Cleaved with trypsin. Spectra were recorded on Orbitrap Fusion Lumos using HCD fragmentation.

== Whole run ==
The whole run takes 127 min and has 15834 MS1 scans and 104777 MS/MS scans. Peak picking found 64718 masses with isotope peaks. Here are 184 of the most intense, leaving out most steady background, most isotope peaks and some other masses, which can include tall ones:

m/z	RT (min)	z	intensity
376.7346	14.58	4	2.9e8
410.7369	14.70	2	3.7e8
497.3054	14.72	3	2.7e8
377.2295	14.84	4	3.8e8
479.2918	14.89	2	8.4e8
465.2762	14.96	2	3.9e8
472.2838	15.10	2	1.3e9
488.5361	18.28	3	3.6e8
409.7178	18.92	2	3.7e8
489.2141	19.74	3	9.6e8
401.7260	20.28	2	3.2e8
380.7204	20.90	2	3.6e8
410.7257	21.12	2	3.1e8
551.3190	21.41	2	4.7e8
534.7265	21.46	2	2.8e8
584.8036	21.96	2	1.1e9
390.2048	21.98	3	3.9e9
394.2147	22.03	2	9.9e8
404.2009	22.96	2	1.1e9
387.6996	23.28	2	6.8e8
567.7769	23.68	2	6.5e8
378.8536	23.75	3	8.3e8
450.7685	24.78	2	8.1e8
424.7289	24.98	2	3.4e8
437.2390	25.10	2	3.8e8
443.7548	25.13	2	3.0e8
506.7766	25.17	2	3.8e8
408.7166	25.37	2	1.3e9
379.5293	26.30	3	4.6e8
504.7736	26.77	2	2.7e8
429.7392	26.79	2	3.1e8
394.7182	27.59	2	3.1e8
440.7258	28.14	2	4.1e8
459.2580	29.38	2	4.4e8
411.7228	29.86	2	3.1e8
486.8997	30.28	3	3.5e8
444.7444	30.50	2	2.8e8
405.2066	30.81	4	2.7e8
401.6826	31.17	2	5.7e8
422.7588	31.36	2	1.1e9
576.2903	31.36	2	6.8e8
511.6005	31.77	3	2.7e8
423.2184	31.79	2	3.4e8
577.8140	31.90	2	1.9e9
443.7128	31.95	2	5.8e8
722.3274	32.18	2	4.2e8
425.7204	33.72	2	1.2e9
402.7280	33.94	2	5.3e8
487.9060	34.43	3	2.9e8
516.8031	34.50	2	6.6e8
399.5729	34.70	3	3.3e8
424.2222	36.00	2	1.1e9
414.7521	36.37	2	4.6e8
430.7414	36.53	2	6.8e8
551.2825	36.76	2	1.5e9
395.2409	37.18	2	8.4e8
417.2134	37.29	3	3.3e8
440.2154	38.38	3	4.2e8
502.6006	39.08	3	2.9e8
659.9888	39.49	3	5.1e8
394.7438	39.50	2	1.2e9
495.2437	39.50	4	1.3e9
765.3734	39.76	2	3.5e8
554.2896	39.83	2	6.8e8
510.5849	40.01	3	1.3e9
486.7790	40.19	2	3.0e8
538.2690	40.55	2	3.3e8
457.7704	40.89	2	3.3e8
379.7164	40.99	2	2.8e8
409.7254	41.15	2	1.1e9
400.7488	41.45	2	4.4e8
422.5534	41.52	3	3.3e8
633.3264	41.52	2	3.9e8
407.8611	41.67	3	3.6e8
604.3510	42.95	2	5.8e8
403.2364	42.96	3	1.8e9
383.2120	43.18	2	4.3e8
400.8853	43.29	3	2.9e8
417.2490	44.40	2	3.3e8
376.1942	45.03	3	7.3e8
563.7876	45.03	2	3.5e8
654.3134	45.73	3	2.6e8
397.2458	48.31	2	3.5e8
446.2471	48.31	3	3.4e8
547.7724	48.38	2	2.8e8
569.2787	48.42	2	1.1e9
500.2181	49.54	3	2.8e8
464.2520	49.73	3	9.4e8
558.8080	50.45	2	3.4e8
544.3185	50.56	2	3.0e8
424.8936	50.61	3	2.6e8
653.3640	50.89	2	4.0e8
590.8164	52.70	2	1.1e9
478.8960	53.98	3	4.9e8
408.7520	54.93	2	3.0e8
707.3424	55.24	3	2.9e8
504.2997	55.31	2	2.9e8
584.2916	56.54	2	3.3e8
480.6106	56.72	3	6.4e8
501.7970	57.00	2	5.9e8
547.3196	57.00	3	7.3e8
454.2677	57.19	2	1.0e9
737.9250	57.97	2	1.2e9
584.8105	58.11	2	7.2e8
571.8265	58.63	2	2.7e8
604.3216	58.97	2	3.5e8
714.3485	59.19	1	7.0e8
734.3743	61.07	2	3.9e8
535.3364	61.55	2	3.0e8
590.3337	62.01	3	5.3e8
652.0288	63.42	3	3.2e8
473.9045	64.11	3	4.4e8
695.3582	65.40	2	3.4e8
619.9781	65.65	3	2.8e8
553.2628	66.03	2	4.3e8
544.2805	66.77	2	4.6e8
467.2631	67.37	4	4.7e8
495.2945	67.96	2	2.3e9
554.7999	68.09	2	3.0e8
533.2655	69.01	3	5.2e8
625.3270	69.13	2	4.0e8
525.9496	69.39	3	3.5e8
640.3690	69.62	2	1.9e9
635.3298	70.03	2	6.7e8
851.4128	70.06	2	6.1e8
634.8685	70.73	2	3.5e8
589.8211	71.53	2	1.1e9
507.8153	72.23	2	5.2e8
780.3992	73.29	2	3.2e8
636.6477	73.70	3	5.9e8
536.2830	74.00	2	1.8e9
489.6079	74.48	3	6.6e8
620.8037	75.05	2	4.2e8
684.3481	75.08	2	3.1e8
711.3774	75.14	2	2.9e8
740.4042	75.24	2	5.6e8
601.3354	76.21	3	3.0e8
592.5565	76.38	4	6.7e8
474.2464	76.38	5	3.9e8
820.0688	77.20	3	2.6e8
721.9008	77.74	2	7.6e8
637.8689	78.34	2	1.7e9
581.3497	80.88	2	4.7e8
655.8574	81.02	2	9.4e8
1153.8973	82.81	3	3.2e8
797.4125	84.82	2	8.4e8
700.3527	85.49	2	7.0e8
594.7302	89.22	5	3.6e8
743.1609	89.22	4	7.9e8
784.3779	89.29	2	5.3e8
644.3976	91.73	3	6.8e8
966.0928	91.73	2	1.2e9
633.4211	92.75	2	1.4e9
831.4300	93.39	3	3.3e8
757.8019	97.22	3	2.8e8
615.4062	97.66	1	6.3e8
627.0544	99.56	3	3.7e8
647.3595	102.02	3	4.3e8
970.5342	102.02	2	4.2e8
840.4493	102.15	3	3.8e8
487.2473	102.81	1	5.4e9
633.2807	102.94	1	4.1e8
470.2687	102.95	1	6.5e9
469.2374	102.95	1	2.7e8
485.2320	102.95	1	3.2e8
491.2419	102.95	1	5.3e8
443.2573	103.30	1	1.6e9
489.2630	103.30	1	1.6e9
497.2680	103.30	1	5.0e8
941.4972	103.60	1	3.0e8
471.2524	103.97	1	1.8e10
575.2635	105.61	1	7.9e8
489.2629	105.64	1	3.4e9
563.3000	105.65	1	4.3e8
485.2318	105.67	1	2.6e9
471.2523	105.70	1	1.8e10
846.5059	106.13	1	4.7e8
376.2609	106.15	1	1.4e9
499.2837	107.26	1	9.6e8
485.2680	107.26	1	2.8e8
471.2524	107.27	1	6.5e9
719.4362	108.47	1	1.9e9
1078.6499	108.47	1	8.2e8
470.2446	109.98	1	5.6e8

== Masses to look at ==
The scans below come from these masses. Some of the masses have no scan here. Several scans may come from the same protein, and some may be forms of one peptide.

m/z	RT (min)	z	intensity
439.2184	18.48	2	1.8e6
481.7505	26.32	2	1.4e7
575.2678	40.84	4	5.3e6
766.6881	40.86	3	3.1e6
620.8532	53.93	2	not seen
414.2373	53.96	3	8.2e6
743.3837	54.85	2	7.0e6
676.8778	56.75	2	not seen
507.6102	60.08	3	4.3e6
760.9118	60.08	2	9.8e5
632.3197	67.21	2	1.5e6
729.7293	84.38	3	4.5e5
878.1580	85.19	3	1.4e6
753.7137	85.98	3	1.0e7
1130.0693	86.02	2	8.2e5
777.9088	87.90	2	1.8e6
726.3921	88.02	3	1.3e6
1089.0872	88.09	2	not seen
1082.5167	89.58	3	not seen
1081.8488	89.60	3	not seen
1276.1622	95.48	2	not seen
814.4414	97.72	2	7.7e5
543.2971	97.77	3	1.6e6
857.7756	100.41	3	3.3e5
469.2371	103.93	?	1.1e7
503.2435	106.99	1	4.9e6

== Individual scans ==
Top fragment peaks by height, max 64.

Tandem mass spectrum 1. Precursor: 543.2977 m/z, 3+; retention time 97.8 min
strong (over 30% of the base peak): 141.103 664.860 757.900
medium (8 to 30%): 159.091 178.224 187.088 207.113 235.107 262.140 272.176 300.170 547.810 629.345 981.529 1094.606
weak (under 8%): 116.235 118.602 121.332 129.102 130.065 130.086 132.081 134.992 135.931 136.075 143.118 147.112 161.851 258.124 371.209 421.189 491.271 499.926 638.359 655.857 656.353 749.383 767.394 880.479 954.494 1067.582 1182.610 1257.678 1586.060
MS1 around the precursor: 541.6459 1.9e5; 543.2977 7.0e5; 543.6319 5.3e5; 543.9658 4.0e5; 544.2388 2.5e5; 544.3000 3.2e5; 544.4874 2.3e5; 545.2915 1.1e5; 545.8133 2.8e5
Assignments: 147.112 (y_1+ +K), 262.140 (y_2+ +D), 767.394 (y_6+), 880.479 (y_7+ +I), 981.529 (y_8+ +T), 491.271 (y_8++), 1094.606 (y_9+ +L), 547.810 (y_9++), 1257.678 (y_10+ +Y), 629.345 (y_10++), 664.860 (y_11++ +A), 757.900 (y_12++ +W), 300.170 (b_2+ +LW), 371.209 (b_3+ +A), 129.102 (y_1-H2O+), 130.086 (y_1-NH3+), 749.383 (y_6-H2O+), 655.857 (y_11-H2O++), 656.353 (y_11-NH3++), 272.176 (a_2+), 207.113 (int(AY-CO)), 235.107 (int(AY)), 258.124 (int(WA)), 421.189 (int(WAY)), 136.075 (immonium Y), 159.091 (immonium W)
Potential peptides:
1. LWAYLTIEQLLDK + a sodium ion in place of a proton (+21.982 Da) (site open) (90%)

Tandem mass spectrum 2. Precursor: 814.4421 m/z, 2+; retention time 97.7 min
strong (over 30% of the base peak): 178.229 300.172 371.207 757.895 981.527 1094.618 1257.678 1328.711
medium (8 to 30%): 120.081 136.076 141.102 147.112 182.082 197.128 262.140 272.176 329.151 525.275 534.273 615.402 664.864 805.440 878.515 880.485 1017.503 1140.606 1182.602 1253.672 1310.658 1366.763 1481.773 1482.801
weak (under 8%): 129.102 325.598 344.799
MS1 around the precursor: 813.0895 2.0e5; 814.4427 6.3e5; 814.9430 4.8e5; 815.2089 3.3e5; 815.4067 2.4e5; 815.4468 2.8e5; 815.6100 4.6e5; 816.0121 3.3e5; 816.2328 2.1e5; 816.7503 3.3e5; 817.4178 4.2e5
Same neutral mass as scan 1, at another charge and at about the same time. The peaks in common include that scan's y_1+, y_2+, y_7+, y_8+, y_9+, y_10+, y_11++ and y_12++.
Assignments: 147.112 (y_1+ +K), 262.140 (y_2+ +D), 880.485 (y_7+), 981.527 (y_8+ +T), 1094.618 (y_9+ +L), 1257.678 (y_10+ +Y), 1328.711 (y_11+ +A), 664.864 (y_11++), 757.895 (y_12++ +W), 300.172 (b_2+ +LW), 371.207 (b_3+ +A), 534.273 (b_4+ +Y), 1253.672 (b_10+), 1366.763 (b_11+ +L), 1481.773 (b_12+ +D), 129.102 (y_1-H2O+), 272.176 (a_2+), 805.440 (precursor-H2O++), 136.076 (immonium Y)
Potential peptides:
1. LWAYLTIEQLLDK with a sodium ion in place of a proton (+21.982 Da) (unlocalised) (90%)

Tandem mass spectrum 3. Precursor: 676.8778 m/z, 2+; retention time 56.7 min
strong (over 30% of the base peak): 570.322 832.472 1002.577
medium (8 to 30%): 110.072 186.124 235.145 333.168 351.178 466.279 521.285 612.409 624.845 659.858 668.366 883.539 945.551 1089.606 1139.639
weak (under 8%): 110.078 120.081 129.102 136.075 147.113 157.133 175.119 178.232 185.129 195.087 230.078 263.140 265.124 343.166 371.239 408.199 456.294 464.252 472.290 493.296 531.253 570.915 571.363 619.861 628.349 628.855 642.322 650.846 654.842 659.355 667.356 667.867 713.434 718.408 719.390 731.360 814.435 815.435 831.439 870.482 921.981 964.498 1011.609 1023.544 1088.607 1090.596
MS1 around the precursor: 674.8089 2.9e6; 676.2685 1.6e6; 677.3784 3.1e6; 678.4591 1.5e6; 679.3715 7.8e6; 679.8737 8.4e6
Assignments: 175.119 (y_1+ +R), 371.239 (y_3+ +PV), 472.290 (y_4+ +T), 571.363 (y_5+ +V), 832.472 (y_7+ +NF), 945.551 (y_8+ +I), 1002.577 (y_9+ +G), 1139.639 (y_10+ +H), 570.322 (y_10++), 619.861 (y_11++ +V), 351.178 (b_3+ +NVH), 408.199 (b_4+ +G), 521.285 (b_5+ +I), 815.435 (y_7-NH3+), 333.168 (b_3-H2O+), 964.498 (b_9-H2O+), 186.124 (a_2+), 667.867 (precursor-H2O++), 668.366 (precursor-NH3++), 195.087 (int(HG)), 110.072 (immonium H), 120.081 (immonium F)
Potential peptides:
1. NVHGINFVTPVR (99%)

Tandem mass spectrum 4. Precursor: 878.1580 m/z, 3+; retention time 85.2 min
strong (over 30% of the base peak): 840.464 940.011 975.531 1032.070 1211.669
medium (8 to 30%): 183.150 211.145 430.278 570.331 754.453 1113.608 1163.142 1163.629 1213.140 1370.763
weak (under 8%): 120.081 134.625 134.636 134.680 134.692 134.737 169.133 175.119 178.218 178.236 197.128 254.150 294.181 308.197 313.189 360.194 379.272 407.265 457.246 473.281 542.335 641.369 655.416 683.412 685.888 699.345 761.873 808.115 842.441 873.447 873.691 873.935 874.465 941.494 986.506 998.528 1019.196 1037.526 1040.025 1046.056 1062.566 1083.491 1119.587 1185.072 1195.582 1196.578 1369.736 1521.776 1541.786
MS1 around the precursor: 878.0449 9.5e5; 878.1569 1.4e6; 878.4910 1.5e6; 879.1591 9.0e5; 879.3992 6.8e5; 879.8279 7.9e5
Assignments: 175.119 (y_1+ +R), 430.278 (y_4+ +AAI), 842.441 (y_8+), 998.528 (y_9+ +R), 940.011 (y_18++), 975.531 (y_19++ +A), 1032.070 (y_20++ +L), 1113.608 (y_21++ +Y), 1163.142 (y_22++ +V), 1211.669 (y_23++ +P), 808.115 (y_23+++), 840.464 (y_24+++ +P), 211.145 (b_2+ +LP), 308.197 (b_3+ +P), 407.265 (b_4+ +V), 570.331 (b_5+ +Y), 683.412 (b_6+ +L), 754.453 (b_7+ +A), 183.150 (a_2+), 379.272 (a_4+), 542.335 (a_5+), 655.416 (a_6+), 169.133 (int(PV-CO)), 197.128 (int(PV)), 294.181 (int(PPV)), 360.194 (int(PVY)), 457.246 (int(PPVY)), 473.281 (int(PVYL)), 641.369 (int(PPVYLA))
Potential peptides:
1. LPPVYLAPVNTIGAIDREPADAAIR (90%)

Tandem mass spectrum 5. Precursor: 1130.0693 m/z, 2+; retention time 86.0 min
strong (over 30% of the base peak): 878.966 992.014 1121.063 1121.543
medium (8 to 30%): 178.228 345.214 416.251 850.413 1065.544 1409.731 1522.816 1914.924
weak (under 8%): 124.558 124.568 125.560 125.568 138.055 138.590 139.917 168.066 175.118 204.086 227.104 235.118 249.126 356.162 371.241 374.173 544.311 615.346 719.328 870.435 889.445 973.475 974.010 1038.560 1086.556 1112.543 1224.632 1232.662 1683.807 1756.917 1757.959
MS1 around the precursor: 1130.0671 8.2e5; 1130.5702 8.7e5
Assignments: 345.214 (y_3+ +PTK), 416.251 (y_4+ +A), 544.311 (y_6+ +GA), 615.346 (y_7+ +A), 1038.560 (y_10+ +YFI), 1224.632 (y_11+ +W), 1409.731 (y_13+ +GQ), 1522.816 (y_14+ +L), 1756.917 (y_16+ +PH), 878.966 (y_16++), 992.014 (y_18++ +PE), 1065.544 (y_19++ +F), 374.173 (b_3+ +EFP), 850.413 (b_7+), 1914.924 (b_17+), 356.162 (b_3-H2O+), 249.126 (a_2+), 1121.063 (precursor-H2O++), 1121.543 (precursor-NH3++), 227.104 (int(PE)), 235.118 (int(PH))
Potential peptides:
1. EFPEPHLGQWYFIAGAAPTK (99%)

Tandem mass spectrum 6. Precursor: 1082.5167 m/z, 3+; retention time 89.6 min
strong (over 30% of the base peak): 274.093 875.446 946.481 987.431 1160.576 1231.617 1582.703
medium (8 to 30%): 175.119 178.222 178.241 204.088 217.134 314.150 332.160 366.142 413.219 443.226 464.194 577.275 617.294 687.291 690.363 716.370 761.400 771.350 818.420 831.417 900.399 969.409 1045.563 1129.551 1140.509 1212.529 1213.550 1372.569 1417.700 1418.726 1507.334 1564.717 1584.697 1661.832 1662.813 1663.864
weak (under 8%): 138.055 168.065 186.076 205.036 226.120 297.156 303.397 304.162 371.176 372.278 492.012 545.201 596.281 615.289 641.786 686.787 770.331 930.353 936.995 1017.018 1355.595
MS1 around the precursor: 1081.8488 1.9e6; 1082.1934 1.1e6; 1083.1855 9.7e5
Assignments: 175.119 (y_1+ +R), 304.162 (y_2+ +E), 464.194 (y_3+ +C(cam)), 577.275 (y_4+ +L), 690.363 (y_5+ +I), 761.400 (y_6+ +A), 818.420 (y_7+ +G), 875.446 (y_8+ +G), 946.481 (y_9+ +A), 1045.563 (y_10+ +V), 1160.576 (y_11+ +D), 1231.617 (y_12+ +A), 1417.700 (y_14+ +SV), 1661.832 (y_16+ +PF), 831.417 (y_16++), 443.226 (b_5+), 771.350 (b_8+ +PAC(cam)), 900.399 (b_9+ +E), 987.431 (b_10+ +S), 1212.529 (b_12+ +PQ), 1372.569 (b_13+ +C(cam)), 1582.703 (b_15+ +PL), 297.156 (b_4-H2O+), 969.409 (b_10-H2O+), 1564.717 (b_15-H2O+), 226.120 (int(QP)), 314.150 (int(PFS-H2O)), 332.160 (int(PFS)), 371.176 (int(C(cam)PL)), 545.201 (int(PAC(cam)ES)), 617.294 (int(PFSVAD))
Potential peptides:
1. VAGSQPAC(cam)ESPQC(cam)PLPFSVADVAGGAILC(cam)ER selected as M+2 (99%)

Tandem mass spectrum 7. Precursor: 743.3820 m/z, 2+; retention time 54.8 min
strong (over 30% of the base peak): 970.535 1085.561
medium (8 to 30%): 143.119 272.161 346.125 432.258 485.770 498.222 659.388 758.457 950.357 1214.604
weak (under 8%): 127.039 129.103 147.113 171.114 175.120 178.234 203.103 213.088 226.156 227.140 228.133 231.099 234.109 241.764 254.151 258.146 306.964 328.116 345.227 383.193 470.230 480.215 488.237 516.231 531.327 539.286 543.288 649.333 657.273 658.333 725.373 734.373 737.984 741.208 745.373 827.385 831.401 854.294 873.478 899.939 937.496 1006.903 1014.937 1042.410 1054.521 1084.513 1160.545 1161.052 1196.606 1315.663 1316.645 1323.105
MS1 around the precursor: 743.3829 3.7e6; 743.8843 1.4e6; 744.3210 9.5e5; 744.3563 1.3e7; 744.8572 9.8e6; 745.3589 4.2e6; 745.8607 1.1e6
Assignments: 175.120 (y_1+ +R), 345.227 (y_3+ +GI), 432.258 (y_4+ +S), 531.327 (y_5+ +V), 659.388 (y_6+ +Q), 758.457 (y_7+ +V), 873.478 (y_8+ +D), 970.535 (y_9+ +P), 485.770 (y_9++), 1085.561 (y_10+ +D), 543.288 (y_10++), 1214.604 (y_11+ +E), 1315.663 (y_12+ +T), 658.333 (y_12++), 171.114 (b_2+ +GL), 272.161 (b_3+ +T), 516.231 (b_5+ +ED), 827.385 (b_8+ +PDV), 1054.521 (b_10+ +QV), 1196.606 (y_11-H2O+), 649.333 (y_12-H2O++), 254.151 (b_3-H2O+), 383.193 (b_4-H2O+), 498.222 (b_5-H2O+), 143.119 (a_2+), 488.237 (a_5+), 734.373 (precursor-H2O++), 203.103 (int(TE-CO)), 213.088 (int(DP)), 231.099 (int(TE)), 258.146 (int(SGI)), 328.116 (int(DPD)), 346.125 (int(TED)), 539.286 (int(PDVQV))
Potential peptides:
1. GLTEDPDVQVSGIR (99%)

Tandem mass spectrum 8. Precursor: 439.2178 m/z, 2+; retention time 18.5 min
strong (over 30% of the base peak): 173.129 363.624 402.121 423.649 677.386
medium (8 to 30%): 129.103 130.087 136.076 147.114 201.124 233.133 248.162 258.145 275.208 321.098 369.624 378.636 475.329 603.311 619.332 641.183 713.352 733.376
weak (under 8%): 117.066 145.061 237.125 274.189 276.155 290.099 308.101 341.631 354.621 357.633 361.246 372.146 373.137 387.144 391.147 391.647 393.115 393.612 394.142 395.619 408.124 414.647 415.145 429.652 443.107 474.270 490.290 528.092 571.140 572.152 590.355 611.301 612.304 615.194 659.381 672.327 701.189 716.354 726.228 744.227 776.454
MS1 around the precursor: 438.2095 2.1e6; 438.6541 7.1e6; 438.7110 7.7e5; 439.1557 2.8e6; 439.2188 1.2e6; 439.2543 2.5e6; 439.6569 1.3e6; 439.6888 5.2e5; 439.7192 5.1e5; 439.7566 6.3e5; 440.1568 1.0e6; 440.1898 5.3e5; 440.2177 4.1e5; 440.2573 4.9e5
Assignments: 147.114 (y_1+ +K), 248.162 (y_2+ +T), 361.246 (y_3+ +L), 490.290 (y_4+ +E), 619.332 (y_5+ +E), 733.376 (y_6+ +N), 145.061 (b_2+ +GS), 129.103 (y_1-H2O+), 130.087 (y_1-NH3+), 716.354 (y_6-NH3+), 117.066 (a_2+)
Potential peptides:
1. GSNEELTK (90%)
Further peaks fit a co-eluting peptide: TVSDSIKK, charge 2, m/z 439.25; its peaks: 201.124 (b_2+), 275.208 (y_2+), 475.329 (y_4+), 590.355 (y_5+), 677.386 (y_6+), 776.454 (y_7+)

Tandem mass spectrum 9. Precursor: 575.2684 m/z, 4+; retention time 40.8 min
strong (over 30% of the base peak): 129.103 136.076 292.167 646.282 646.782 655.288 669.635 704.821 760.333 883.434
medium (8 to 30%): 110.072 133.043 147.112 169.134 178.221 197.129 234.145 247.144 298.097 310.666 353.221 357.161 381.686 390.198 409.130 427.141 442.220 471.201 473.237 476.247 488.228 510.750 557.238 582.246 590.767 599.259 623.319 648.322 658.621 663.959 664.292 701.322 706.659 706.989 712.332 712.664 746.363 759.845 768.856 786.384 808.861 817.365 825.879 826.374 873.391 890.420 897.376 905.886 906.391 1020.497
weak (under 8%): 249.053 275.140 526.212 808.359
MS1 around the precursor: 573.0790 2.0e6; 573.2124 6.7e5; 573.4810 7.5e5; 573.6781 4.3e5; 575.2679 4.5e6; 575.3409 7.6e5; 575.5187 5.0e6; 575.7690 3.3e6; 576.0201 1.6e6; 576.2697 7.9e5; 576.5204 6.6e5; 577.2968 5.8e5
Assignments: 147.112 (y_1+ +K), 234.145 (y_2+ +S), 476.247 (y_4+ +NQ), 623.319 (y_5+ +F), 786.384 (y_6+ +Y), 883.434 (y_7+ +P), 442.220 (y_7++), 1020.497 (y_8+ +H), 510.750 (y_8++), 590.767 (y_9++ +C(cam)), 655.288 (y_10++ +E), 704.821 (y_11++ +V), 768.856 (y_12++ +Q), 825.879 (y_13++ +N), 905.886 (y_14++ +C(cam)), 669.635 (y_16+++ +PV), 712.332 (y_17+++ +K), 292.167 (b_2+ +YK), 648.322 (b_5+ +PVC(cam)), 381.686 (b_6++ +N), 890.420 (b_7+ +Q), 646.282 (b_15+++), 129.103 (y_1-H2O+), 582.246 (y_9-NH3++), 646.782 (y_10-NH3++), 759.845 (y_12-H2O++), 760.333 (y_12-NH3++), 817.365 (y_13-NH3++), 897.376 (y_14-NH3++), 275.140 (b_2-NH3+), 873.391 (b_7-NH3+), 169.134 (int(PV-CO)), 197.129 (int(PV)), 298.097 (int(C(cam)H)), 357.161 (int(PVC(cam))), 409.130 (int(EC(cam)H-H2O)), 427.141 (int(EC(cam)H)), 471.201 (int(PVC(cam)N)), 526.212 (int(VEC(cam)H)), 599.259 (int(PVC(cam)NQ)), 110.072 (immonium H), 133.043 (immonium C(cam)), 136.076 (immonium Y), 826.374 (y_13++ isotope), 906.391 (y_14++ isotope)
Potential peptides:
1. YKPVC(cam)NQVEC(cam)HPYFNQSK (99%)

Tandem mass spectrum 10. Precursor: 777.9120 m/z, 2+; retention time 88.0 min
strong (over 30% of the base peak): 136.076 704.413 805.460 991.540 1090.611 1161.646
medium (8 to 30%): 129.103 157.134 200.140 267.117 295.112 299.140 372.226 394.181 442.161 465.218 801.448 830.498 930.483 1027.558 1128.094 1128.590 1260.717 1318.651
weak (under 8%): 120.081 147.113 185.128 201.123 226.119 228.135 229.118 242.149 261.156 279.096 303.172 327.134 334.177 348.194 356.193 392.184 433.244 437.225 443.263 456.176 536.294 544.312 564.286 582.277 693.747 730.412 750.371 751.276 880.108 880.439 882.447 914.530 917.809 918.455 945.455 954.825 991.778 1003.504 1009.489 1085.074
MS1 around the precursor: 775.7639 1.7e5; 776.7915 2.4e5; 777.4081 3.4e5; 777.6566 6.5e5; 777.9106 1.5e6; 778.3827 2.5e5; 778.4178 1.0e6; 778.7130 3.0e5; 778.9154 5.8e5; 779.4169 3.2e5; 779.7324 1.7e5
Assignments: 704.413 (y_6+), 805.460 (y_7+ +T), 991.540 (y_8+ +W), 1090.611 (y_9+ +V), 1161.646 (y_10+ +A), 1260.717 (y_11+ +V), 295.112 (b_2+ +MY), 394.181 (b_3+ +V), 465.218 (b_4+ +A), 564.286 (b_5+ +V), 750.371 (b_6+ +W), 267.117 (a_2+), 437.225 (a_4+), 536.294 (a_5+), 334.177 (int(YVA)), 433.244 (int(YVAV)), 136.076 (immonium Y)
Potential peptides:
1. MYVAVWTPYGVIR (99%)

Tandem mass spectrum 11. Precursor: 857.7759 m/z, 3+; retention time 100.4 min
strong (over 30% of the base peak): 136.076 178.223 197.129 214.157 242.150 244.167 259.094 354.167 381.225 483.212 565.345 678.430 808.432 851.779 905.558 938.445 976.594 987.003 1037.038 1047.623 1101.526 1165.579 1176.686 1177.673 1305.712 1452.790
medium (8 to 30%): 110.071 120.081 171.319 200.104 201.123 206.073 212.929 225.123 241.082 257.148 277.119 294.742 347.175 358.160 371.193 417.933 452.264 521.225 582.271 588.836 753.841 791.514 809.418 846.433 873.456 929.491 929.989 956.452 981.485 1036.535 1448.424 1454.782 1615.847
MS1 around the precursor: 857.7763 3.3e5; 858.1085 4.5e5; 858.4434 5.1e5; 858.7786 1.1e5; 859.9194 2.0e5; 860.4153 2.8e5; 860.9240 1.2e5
Assignments: 244.167 (y_2+ +PK), 381.225 (y_3+ +H), 452.264 (y_4+ +A), 565.345 (y_5+ +L), 678.430 (y_6+ +L), 791.514 (y_7+ +L), 905.558 (y_8+ +N), 976.594 (y_9+ +A), 1047.623 (y_10+ +A), 1176.686 (y_11+ +E), 588.836 (y_11++), 1305.712 (y_12+ +E), 1452.790 (y_13+ +F), 1615.847 (y_14+ +Y), 808.432 (y_14++), 929.491 (y_16++ +LE), 987.003 (y_17++ +D), 1036.535 (y_18++ +V), 1165.579 (y_20++ +EE), 242.150 (b_2+ +QL), 371.193 (b_3+ +E), 956.452 (b_8+), 225.123 (b_2-NH3+), 354.167 (b_3-NH3+), 483.212 (b_4-NH3+), 582.271 (b_5-NH3+), 938.445 (b_8-H2O+), 214.157 (a_2+), 241.082 (int(EE-H2O)), 259.094 (int(EE)), 277.119 (int(FE)), 358.160 (int(EEV)), 521.225 (int(DLEY)), 110.071 (immonium H), 120.081 (immonium F), 136.076 (immonium Y), 929.989 (y_16++ isotope), 1037.038 (y_18++ isotope)
Potential peptides:
1. QLEEVDLEYFEEAANLLLAHPK (99%)

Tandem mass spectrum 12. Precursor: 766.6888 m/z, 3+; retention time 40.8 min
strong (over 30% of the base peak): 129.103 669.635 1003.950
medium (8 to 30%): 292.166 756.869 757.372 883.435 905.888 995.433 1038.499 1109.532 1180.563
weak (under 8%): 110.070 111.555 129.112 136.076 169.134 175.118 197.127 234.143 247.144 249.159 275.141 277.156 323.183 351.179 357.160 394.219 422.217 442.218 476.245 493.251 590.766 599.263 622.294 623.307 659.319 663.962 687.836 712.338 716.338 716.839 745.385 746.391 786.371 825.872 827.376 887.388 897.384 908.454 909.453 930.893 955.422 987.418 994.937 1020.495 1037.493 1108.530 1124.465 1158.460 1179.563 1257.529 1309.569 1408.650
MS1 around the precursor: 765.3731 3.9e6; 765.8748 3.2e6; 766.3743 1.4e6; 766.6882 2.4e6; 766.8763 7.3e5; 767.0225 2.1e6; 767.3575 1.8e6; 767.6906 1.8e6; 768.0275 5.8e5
Same neutral mass as scan 9, at another charge and at about the same time. Shared peaks include that scan's y_7+, y_7++, y_8+, y_9++, y_13++, y_14++, y_16+++ and y_17+++.
Assignments: 234.143 (y_2+ +SK), 476.245 (y_4+ +NQ), 786.371 (y_6+ +YF), 883.435 (y_7+ +P), 442.218 (y_7++), 1020.495 (y_8+ +H), 590.766 (y_9++ +C(cam)), 1309.569 (y_10+ +E), 1408.650 (y_11+ +V), 825.872 (y_13++ +NQ), 905.888 (y_14++ +C(cam)), 955.422 (y_15++ +V), 1003.950 (y_16++ +P), 669.635 (y_16+++), 712.338 (y_17+++ +K), 292.166 (b_2+ +YK), 129.103 (y_1-H2O+), 897.384 (y_14-NH3++), 994.937 (y_16-H2O++), 995.433 (y_16-NH3++), 275.141 (b_2-NH3+), 169.134 (int(PV-CO)), 197.127 (int(PV)), 357.160 (int(PVC(cam))), 599.263 (int(PVC(cam)NQ)), 110.070 (immonium H), 136.076 (immonium Y)
Potential peptides:
1. YKPVC(cam)NQVEC(cam)HPYFNQSK (99%)
Further peaks fit a co-eluting peptide: VGGHAAEYGAEALER, charge 2, m/z 765.37; its peaks: 175.118 (y_1+), 351.179 (b_4+), 422.217 (b_5+), 493.251 (b_6+), 622.294 (b_7+), 745.385 (y_7+), 908.454 (y_8+), 1037.493 (y_9+), 1108.530 (y_10+), 1179.563 (y_11+)

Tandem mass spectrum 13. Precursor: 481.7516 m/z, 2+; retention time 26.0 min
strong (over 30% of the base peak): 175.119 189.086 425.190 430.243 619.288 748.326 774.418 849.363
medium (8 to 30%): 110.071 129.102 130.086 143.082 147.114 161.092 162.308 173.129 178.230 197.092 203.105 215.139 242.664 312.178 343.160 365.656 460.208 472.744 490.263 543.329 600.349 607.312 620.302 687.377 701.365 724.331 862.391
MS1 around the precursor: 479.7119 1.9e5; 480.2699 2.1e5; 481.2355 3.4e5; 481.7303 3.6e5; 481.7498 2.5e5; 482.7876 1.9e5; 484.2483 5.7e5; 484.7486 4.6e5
Assignments: 175.119 (y_1+ +R), 430.243 (y_4+ +PSA), 543.329 (y_5+ +L), 600.349 (y_6+ +G), 687.377 (y_7+ +S), 774.418 (y_8+ +S), 189.086 (b_2+ +TS), 161.092 (a_2+), 472.744 (precursor-H2O++)
Potential peptides:
1. TSSSGLPSAR (99%)

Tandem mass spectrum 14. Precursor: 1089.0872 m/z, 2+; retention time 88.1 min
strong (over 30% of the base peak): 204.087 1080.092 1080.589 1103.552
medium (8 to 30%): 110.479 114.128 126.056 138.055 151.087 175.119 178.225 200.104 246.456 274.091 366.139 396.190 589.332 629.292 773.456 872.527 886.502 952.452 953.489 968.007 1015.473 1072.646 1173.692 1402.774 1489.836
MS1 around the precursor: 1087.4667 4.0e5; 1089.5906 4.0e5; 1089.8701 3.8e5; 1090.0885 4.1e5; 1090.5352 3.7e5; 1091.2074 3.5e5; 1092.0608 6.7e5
Assignments: 175.119 (y_1+ +R), 589.332 (y_5+), 773.456 (y_7+ +AI), 872.527 (y_8+ +V), 1072.646 (y_10+ +TV), 1173.692 (y_11+ +T), 1402.774 (y_13+ +TQ), 1489.836 (y_14+ +S), 396.190 (b_5-NH3+), 1080.092 (precursor-H2O++), 1080.589 (precursor-NH3++)
Potential peptides:
1. QLGGGFQSTQTTVVAIEALTR (90%)

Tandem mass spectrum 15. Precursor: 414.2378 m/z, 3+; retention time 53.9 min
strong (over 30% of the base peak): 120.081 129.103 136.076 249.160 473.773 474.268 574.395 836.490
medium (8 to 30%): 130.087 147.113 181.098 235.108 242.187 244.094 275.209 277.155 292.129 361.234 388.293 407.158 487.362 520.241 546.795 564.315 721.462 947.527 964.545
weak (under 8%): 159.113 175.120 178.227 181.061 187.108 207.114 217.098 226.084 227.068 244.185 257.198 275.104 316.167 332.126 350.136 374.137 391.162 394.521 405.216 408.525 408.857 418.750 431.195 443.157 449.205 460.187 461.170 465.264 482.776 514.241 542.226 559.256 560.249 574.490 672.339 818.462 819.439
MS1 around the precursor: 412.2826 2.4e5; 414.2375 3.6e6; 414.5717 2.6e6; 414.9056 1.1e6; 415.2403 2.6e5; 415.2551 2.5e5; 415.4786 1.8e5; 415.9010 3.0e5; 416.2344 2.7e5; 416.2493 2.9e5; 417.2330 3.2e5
Assignments: 147.113 (y_1+ +K), 275.209 (y_2+ +K), 388.293 (y_3+ +L), 487.362 (y_4+ +V), 244.185 (y_4++), 574.395 (y_5+ +S), 721.462 (y_6+ +F), 361.234 (y_6++), 836.490 (y_7+ +D), 418.750 (y_7++), 964.545 (y_8+ +Q), 482.776 (y_8++), 564.315 (y_9++ +Y), 277.155 (b_2+ +LY), 405.216 (b_3+ +Q), 520.241 (b_4+ +D), 129.103 (y_1-H2O+), 130.087 (y_1-NH3+), 257.198 (y_2-H2O+), 947.527 (y_8-NH3+), 473.773 (y_8-H2O++), 474.268 (y_8-NH3++), 249.160 (a_2+), 159.113 (int(SV-CO)), 187.108 (int(SV)), 207.114 (int(FS-CO)), 217.098 (int(FS-H2O)), 235.108 (int(FS)), 242.187 (int(LK)), 244.094 (int(QD)), 292.129 (int(YQ)), 332.126 (int(DFS-H2O)), 350.136 (int(DFS)), 391.162 (int(QDF)), 407.158 (int(YQD)), 449.205 (int(DFSV)), 120.081 (immonium F), 136.076 (immonium Y)
Potential peptides:
1. LYQDFSVLKK (99%)

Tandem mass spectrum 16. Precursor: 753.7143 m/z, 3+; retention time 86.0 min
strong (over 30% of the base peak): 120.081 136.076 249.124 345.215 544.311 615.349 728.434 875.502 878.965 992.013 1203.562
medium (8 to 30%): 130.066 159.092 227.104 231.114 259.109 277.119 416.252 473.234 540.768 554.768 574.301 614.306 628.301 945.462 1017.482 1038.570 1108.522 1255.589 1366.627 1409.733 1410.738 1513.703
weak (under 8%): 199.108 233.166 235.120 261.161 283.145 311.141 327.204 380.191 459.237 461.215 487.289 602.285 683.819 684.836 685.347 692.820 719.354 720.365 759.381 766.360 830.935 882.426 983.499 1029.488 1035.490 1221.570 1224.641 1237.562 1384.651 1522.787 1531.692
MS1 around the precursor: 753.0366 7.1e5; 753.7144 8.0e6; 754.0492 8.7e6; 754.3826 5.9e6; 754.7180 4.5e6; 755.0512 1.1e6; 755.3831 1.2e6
Same neutral mass as scan 5, in a different charge state and at about the same time. Shared peaks include scan 5's y_4+, y_6+, y_7+, y_10+, y_11+, y_13+, y_16++ and y_18++.
Assignments: 345.215 (y_3+ +PTK), 416.252 (y_4+ +A), 487.289 (y_5+ +A), 544.311 (y_6+ +G), 615.349 (y_7+ +A), 728.434 (y_8+ +I), 875.502 (y_9+ +F), 1038.570 (y_10+ +Y), 1224.641 (y_11+ +W), 1409.733 (y_13+ +GQ), 878.965 (y_16++ +PHL), 992.013 (y_18++ +PE), 277.119 (b_2+ +EF), 1035.490 (b_9+), 1221.570 (b_10+ +W), 1384.651 (b_11+ +Y), 692.820 (b_11++), 1531.692 (b_12+ +F), 766.360 (b_12++), 327.204 (y_3-H2O+), 983.499 (y_18-NH3++), 259.109 (b_2-H2O+), 1017.482 (b_9-H2O+), 1203.562 (b_10-H2O+), 602.285 (b_10-H2O++), 1366.627 (b_11-H2O+), 683.819 (b_11-H2O++), 1513.703 (b_12-H2O+), 249.124 (a_2+), 199.108 (int(PT)), 227.104 (int(PE)), 233.166 (int(FI-CO)), 235.120 (int(PH)), 261.161 (int(FI)), 283.145 (int(YF-CO)), 311.141 (int(YF)), 461.215 (int(PEPH)), 574.301 (int(PEPHL)), 120.081 (immonium F), 136.076 (immonium Y), 159.092 (immonium W), 1410.738 (y_13+ isotope)
Potential peptides:
1. EFPEPHLGQWYFIAGAAPTK (99%)

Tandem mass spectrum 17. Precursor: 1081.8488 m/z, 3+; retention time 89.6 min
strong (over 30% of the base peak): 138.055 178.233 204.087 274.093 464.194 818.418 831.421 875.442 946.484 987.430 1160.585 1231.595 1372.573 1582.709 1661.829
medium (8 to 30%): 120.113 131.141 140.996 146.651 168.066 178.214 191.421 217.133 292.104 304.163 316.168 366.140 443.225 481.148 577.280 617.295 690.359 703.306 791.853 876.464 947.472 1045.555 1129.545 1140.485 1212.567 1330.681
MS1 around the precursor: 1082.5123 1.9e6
Assignments: 304.163 (y_2+ +ER), 464.194 (y_3+ +C(cam)), 577.280 (y_4+ +L), 690.359 (y_5+ +I), 818.418 (y_7+ +GA), 875.442 (y_8+ +G), 946.484 (y_9+ +A), 1045.555 (y_10+ +V), 1160.585 (y_11+ +D), 1231.595 (y_12+ +A), 1330.681 (y_13+ +V), 1661.829 (y_16+ +PFS), 831.421 (y_16++), 443.225 (b_5+), 987.430 (b_10+), 1372.573 (b_13+ +PQC(cam)), 1582.709 (b_15+ +PL), 617.295 (int(PFSVAD))
Potential peptides:
1. VAGSQPAC(cam)ESPQC(cam)PLPFSVADVAGGAILC(cam)ER (99%)

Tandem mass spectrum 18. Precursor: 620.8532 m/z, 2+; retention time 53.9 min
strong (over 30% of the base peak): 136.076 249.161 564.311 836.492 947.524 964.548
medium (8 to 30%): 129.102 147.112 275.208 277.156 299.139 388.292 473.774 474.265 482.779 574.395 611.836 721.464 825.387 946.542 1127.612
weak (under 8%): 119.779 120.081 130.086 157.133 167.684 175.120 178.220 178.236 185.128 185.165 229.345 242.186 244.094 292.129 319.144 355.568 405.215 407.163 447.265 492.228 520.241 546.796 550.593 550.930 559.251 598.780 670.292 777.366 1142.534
Same neutral mass as scan 15, in a different charge state and at about the same time. The peaks in common include that scan's y_2+, y_3+, y_5+, y_6+, y_7+, y_8+, y_8++ and y_9++.
Assignments: 147.112 (y_1+ +K), 275.208 (y_2+ +K), 388.292 (y_3+ +L), 574.395 (y_5+ +SV), 721.464 (y_6+ +F), 836.492 (y_7+ +D), 964.548 (y_8+ +Q), 482.779 (y_8++), 1127.612 (y_9+ +Y), 564.311 (y_9++), 277.156 (b_2+ +LY), 405.215 (b_3+ +Q), 520.241 (b_4+ +D), 129.102 (y_1-H2O+), 130.086 (y_1-NH3+), 946.542 (y_8-H2O+), 947.524 (y_8-NH3+), 473.774 (y_8-H2O++), 474.265 (y_8-NH3++), 249.161 (a_2+), 242.186 (int(LK)), 244.094 (int(QD)), 292.129 (int(YQ)), 447.265 (int(FSVL)), 120.081 (immonium F), 136.076 (immonium Y)
Potential peptides:
1. LYQDFSVLKK (99%)

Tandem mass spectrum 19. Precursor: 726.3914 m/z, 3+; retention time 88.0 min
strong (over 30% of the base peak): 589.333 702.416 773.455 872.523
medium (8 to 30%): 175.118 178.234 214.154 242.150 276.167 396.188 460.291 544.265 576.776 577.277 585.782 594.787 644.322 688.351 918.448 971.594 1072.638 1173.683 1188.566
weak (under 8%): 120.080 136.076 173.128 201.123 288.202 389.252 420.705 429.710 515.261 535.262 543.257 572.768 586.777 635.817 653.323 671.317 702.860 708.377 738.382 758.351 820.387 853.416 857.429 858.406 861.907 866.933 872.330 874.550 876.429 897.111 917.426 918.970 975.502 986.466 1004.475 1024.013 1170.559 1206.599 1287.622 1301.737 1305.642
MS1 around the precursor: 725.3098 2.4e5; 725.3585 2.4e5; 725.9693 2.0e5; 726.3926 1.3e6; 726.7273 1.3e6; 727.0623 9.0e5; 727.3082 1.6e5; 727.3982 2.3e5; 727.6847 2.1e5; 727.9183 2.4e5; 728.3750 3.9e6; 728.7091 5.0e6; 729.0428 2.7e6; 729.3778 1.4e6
Same neutral mass as scan 14, in a different charge state and at about the same time. Shared peaks include that scan's y_1+, y_5+, y_7+, y_8+, y_10+ and y_11+.
Assignments: 175.118 (y_1+ +R), 276.167 (y_2+ +T), 389.252 (y_3+ +L), 460.291 (y_4+ +A), 589.333 (y_5+ +E), 702.416 (y_6+ +I), 773.455 (y_7+ +A), 872.523 (y_8+ +V), 971.594 (y_9+ +V), 1072.638 (y_10+ +T), 1173.683 (y_11+ +T), 1301.737 (y_12+ +Q), 242.150 (b_2+ +QL), 688.351 (b_7+), 876.429 (b_9+ +ST), 1004.475 (b_10+ +Q), 1305.642 (b_13+ +TTV), 396.188 (b_5-NH3+), 543.257 (b_6-NH3+), 671.317 (b_7-NH3+), 758.351 (b_8-NH3+), 858.406 (b_9-H2O+), 986.466 (b_10-H2O+), 1188.566 (b_12-H2O+), 1287.622 (b_13-H2O+), 214.154 (a_2+), 173.128 (int(TV-CO)), 201.123 (int(TV)), 120.080 (immonium F)
Potential peptides:
1. QLGGGFQSTQTTVVAIEALTR (99%)

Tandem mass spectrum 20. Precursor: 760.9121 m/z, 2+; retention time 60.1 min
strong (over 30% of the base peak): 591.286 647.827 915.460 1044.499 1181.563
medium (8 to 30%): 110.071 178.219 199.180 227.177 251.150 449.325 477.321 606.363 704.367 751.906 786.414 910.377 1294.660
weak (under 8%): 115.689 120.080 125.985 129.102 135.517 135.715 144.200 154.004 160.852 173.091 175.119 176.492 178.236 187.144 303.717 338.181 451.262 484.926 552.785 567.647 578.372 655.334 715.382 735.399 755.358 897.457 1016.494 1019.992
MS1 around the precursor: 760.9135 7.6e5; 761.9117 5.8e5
Assignments: 175.119 (y_1+ +R), 338.181 (y_2+ +Y), 451.262 (y_3+ +I), 715.382 (y_5+ +TY), 786.414 (y_6+ +A), 915.460 (y_7+ +E), 1044.499 (y_8+ +E), 1181.563 (y_9+ +H), 591.286 (y_9++), 1294.660 (y_10+ +L), 647.827 (y_10++), 704.367 (y_11++ +L), 227.177 (b_2+ +LL), 477.321 (b_4+ +LH), 606.363 (b_5+ +E), 735.399 (b_6+ +E), 897.457 (y_7-H2O+), 199.180 (a_2+), 449.325 (a_4+), 751.906 (precursor-H2O++), 173.091 (int(AT)), 251.150 (int(LH)), 110.071 (immonium H)
Potential peptides:
1. LLLHEEATYIYR (99%)

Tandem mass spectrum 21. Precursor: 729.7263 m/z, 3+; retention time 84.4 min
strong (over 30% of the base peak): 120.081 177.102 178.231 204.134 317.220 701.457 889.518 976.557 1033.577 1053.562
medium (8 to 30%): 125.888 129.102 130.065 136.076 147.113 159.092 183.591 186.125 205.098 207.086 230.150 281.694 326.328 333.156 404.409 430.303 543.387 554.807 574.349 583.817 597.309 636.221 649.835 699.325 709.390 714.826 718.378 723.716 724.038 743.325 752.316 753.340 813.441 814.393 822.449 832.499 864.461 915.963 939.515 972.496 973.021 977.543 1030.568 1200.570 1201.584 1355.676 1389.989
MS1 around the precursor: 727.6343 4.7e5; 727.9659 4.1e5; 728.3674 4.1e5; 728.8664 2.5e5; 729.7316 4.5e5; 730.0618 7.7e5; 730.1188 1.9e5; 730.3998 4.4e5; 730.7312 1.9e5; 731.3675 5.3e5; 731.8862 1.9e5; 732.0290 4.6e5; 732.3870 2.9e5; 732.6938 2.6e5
Assignments: 147.113 (y_1+ +K), 204.134 (y_2+ +G), 317.220 (y_3+ +L), 430.303 (y_4+ +L), 543.387 (y_5+ +L), 701.457 (y_7+ +GT), 832.499 (y_8+ +M), 889.518 (y_9+ +G), 976.557 (y_10+ +S), 1033.577 (y_11+ +G), 205.098 (b_2+ +GF), 333.156 (b_3+ +Q), 939.515 (b_9+), 1053.562 (b_11+ +GG), 649.835 (b_14++ +TGS), 1355.676 (b_15+ +G), 129.102 (y_1-H2O+), 186.125 (y_2-H2O+), 864.461 (b_8-H2O+), 597.309 (b_13-H2O++), 814.393 (b_18-NH3++), 177.102 (a_2+), 723.716 (precursor-H2O+++), 120.081 (immonium F)
Potential peptides:
1. GFQLVHSLGGGTGSGMGTLLLGK (99%)

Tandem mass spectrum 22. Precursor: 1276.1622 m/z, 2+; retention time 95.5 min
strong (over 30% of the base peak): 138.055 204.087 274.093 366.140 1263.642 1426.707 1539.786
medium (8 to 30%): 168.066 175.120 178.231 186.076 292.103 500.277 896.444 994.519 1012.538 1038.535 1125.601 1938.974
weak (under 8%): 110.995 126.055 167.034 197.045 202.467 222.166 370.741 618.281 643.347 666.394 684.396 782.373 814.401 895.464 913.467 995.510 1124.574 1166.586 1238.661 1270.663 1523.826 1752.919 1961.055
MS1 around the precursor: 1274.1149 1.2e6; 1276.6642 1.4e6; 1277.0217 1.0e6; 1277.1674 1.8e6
Assignments: 175.120 (y_1+ +R), 1038.535 (y_8+), 1166.586 (y_10+ +GA), 1263.642 (y_11+ +P), 1426.707 (y_12+ +Y), 1539.786 (y_13+ +I), 1752.919 (y_15+ +NV), 1938.974 (y_17+ +AD), 500.277 (b_5+), 684.396 (b_7+ +LA), 913.467 (b_9+ +DN), 1012.538 (b_10+ +V), 1125.601 (b_11+ +I), 666.394 (b_7-H2O+), 895.464 (b_9-H2O+), 896.444 (b_9-NH3+), 994.519 (b_10-H2O+), 995.510 (b_10-NH3+), 1270.663 (b_12-H2O+)
Potential peptides:
1. EGTVLLADNVIYPGAPDFLEYVR (99%)

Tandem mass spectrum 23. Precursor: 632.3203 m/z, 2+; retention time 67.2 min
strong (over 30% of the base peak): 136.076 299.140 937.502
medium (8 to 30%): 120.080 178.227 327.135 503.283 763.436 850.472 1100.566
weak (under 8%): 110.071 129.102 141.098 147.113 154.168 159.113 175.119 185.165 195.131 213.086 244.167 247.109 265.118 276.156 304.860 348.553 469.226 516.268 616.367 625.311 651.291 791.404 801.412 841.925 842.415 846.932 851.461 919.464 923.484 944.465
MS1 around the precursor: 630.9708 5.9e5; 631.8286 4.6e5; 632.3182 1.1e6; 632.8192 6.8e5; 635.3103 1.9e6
Assignments: 147.113 (y_1+ +K), 276.156 (y_2+ +E), 503.283 (y_4+ +NL), 616.367 (y_5+ +I), 763.436 (y_6+ +F), 850.472 (y_7+ +S), 937.502 (y_8+ +S), 1100.566 (y_9+ +Y), 327.135 (b_2+ +YY), 129.102 (y_1-H2O+), 299.140 (a_2+), 120.080 (immonium F), 136.076 (immonium Y)
Potential peptides:
1. YYSSFINLEK (99%)

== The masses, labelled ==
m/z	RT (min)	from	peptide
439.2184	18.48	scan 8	GSNEELTK
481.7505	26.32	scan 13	TSSSGLPSAR
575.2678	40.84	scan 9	YKPVC(cam)NQVEC(cam)HPYFNQSK
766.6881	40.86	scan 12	YKPVC(cam)NQVEC(cam)HPYFNQSK
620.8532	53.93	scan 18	LYQDFSVLKK
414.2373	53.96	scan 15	LYQDFSVLKK
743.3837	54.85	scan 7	GLTEDPDVQVSGIR
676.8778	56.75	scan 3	NVHGINFVTPVR
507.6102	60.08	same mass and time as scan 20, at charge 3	LLLHEEATYIYR
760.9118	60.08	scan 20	LLLHEEATYIYR
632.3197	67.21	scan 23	YYSSFINLEK
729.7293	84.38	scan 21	GFQLVHSLGGGTGSGMGTLLLGK
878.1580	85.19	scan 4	LPPVYLAPVNTIGAIDREPADAAIR
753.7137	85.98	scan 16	EFPEPHLGQWYFIAGAAPTK
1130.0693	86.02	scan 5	EFPEPHLGQWYFIAGAAPTK
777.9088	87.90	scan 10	MYVAVWTPYGVIR
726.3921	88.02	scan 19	QLGGGFQSTQTTVVAIEALTR
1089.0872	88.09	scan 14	QLGGGFQSTQTTVVAIEALTR
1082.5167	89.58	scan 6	VAGSQPAC(cam)ESPQC(cam)PLPFSVADVAGGAILC(cam)ER selected as M+2
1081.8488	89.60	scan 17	VAGSQPAC(cam)ESPQC(cam)PLPFSVADVAGGAILC(cam)ER
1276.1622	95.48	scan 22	EGTVLLADNVIYPGAPDFLEYVR
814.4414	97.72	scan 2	LWAYLTIEQLLDK + a sodium ion in place of a proton (+21.982 Da) (site open)
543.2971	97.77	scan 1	LWAYLTIEQLLDK with a sodium ion in place of a proton (+21.982 Da) (unlocalised)
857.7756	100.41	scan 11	QLEEVDLEYFEEAANLLLAHPK
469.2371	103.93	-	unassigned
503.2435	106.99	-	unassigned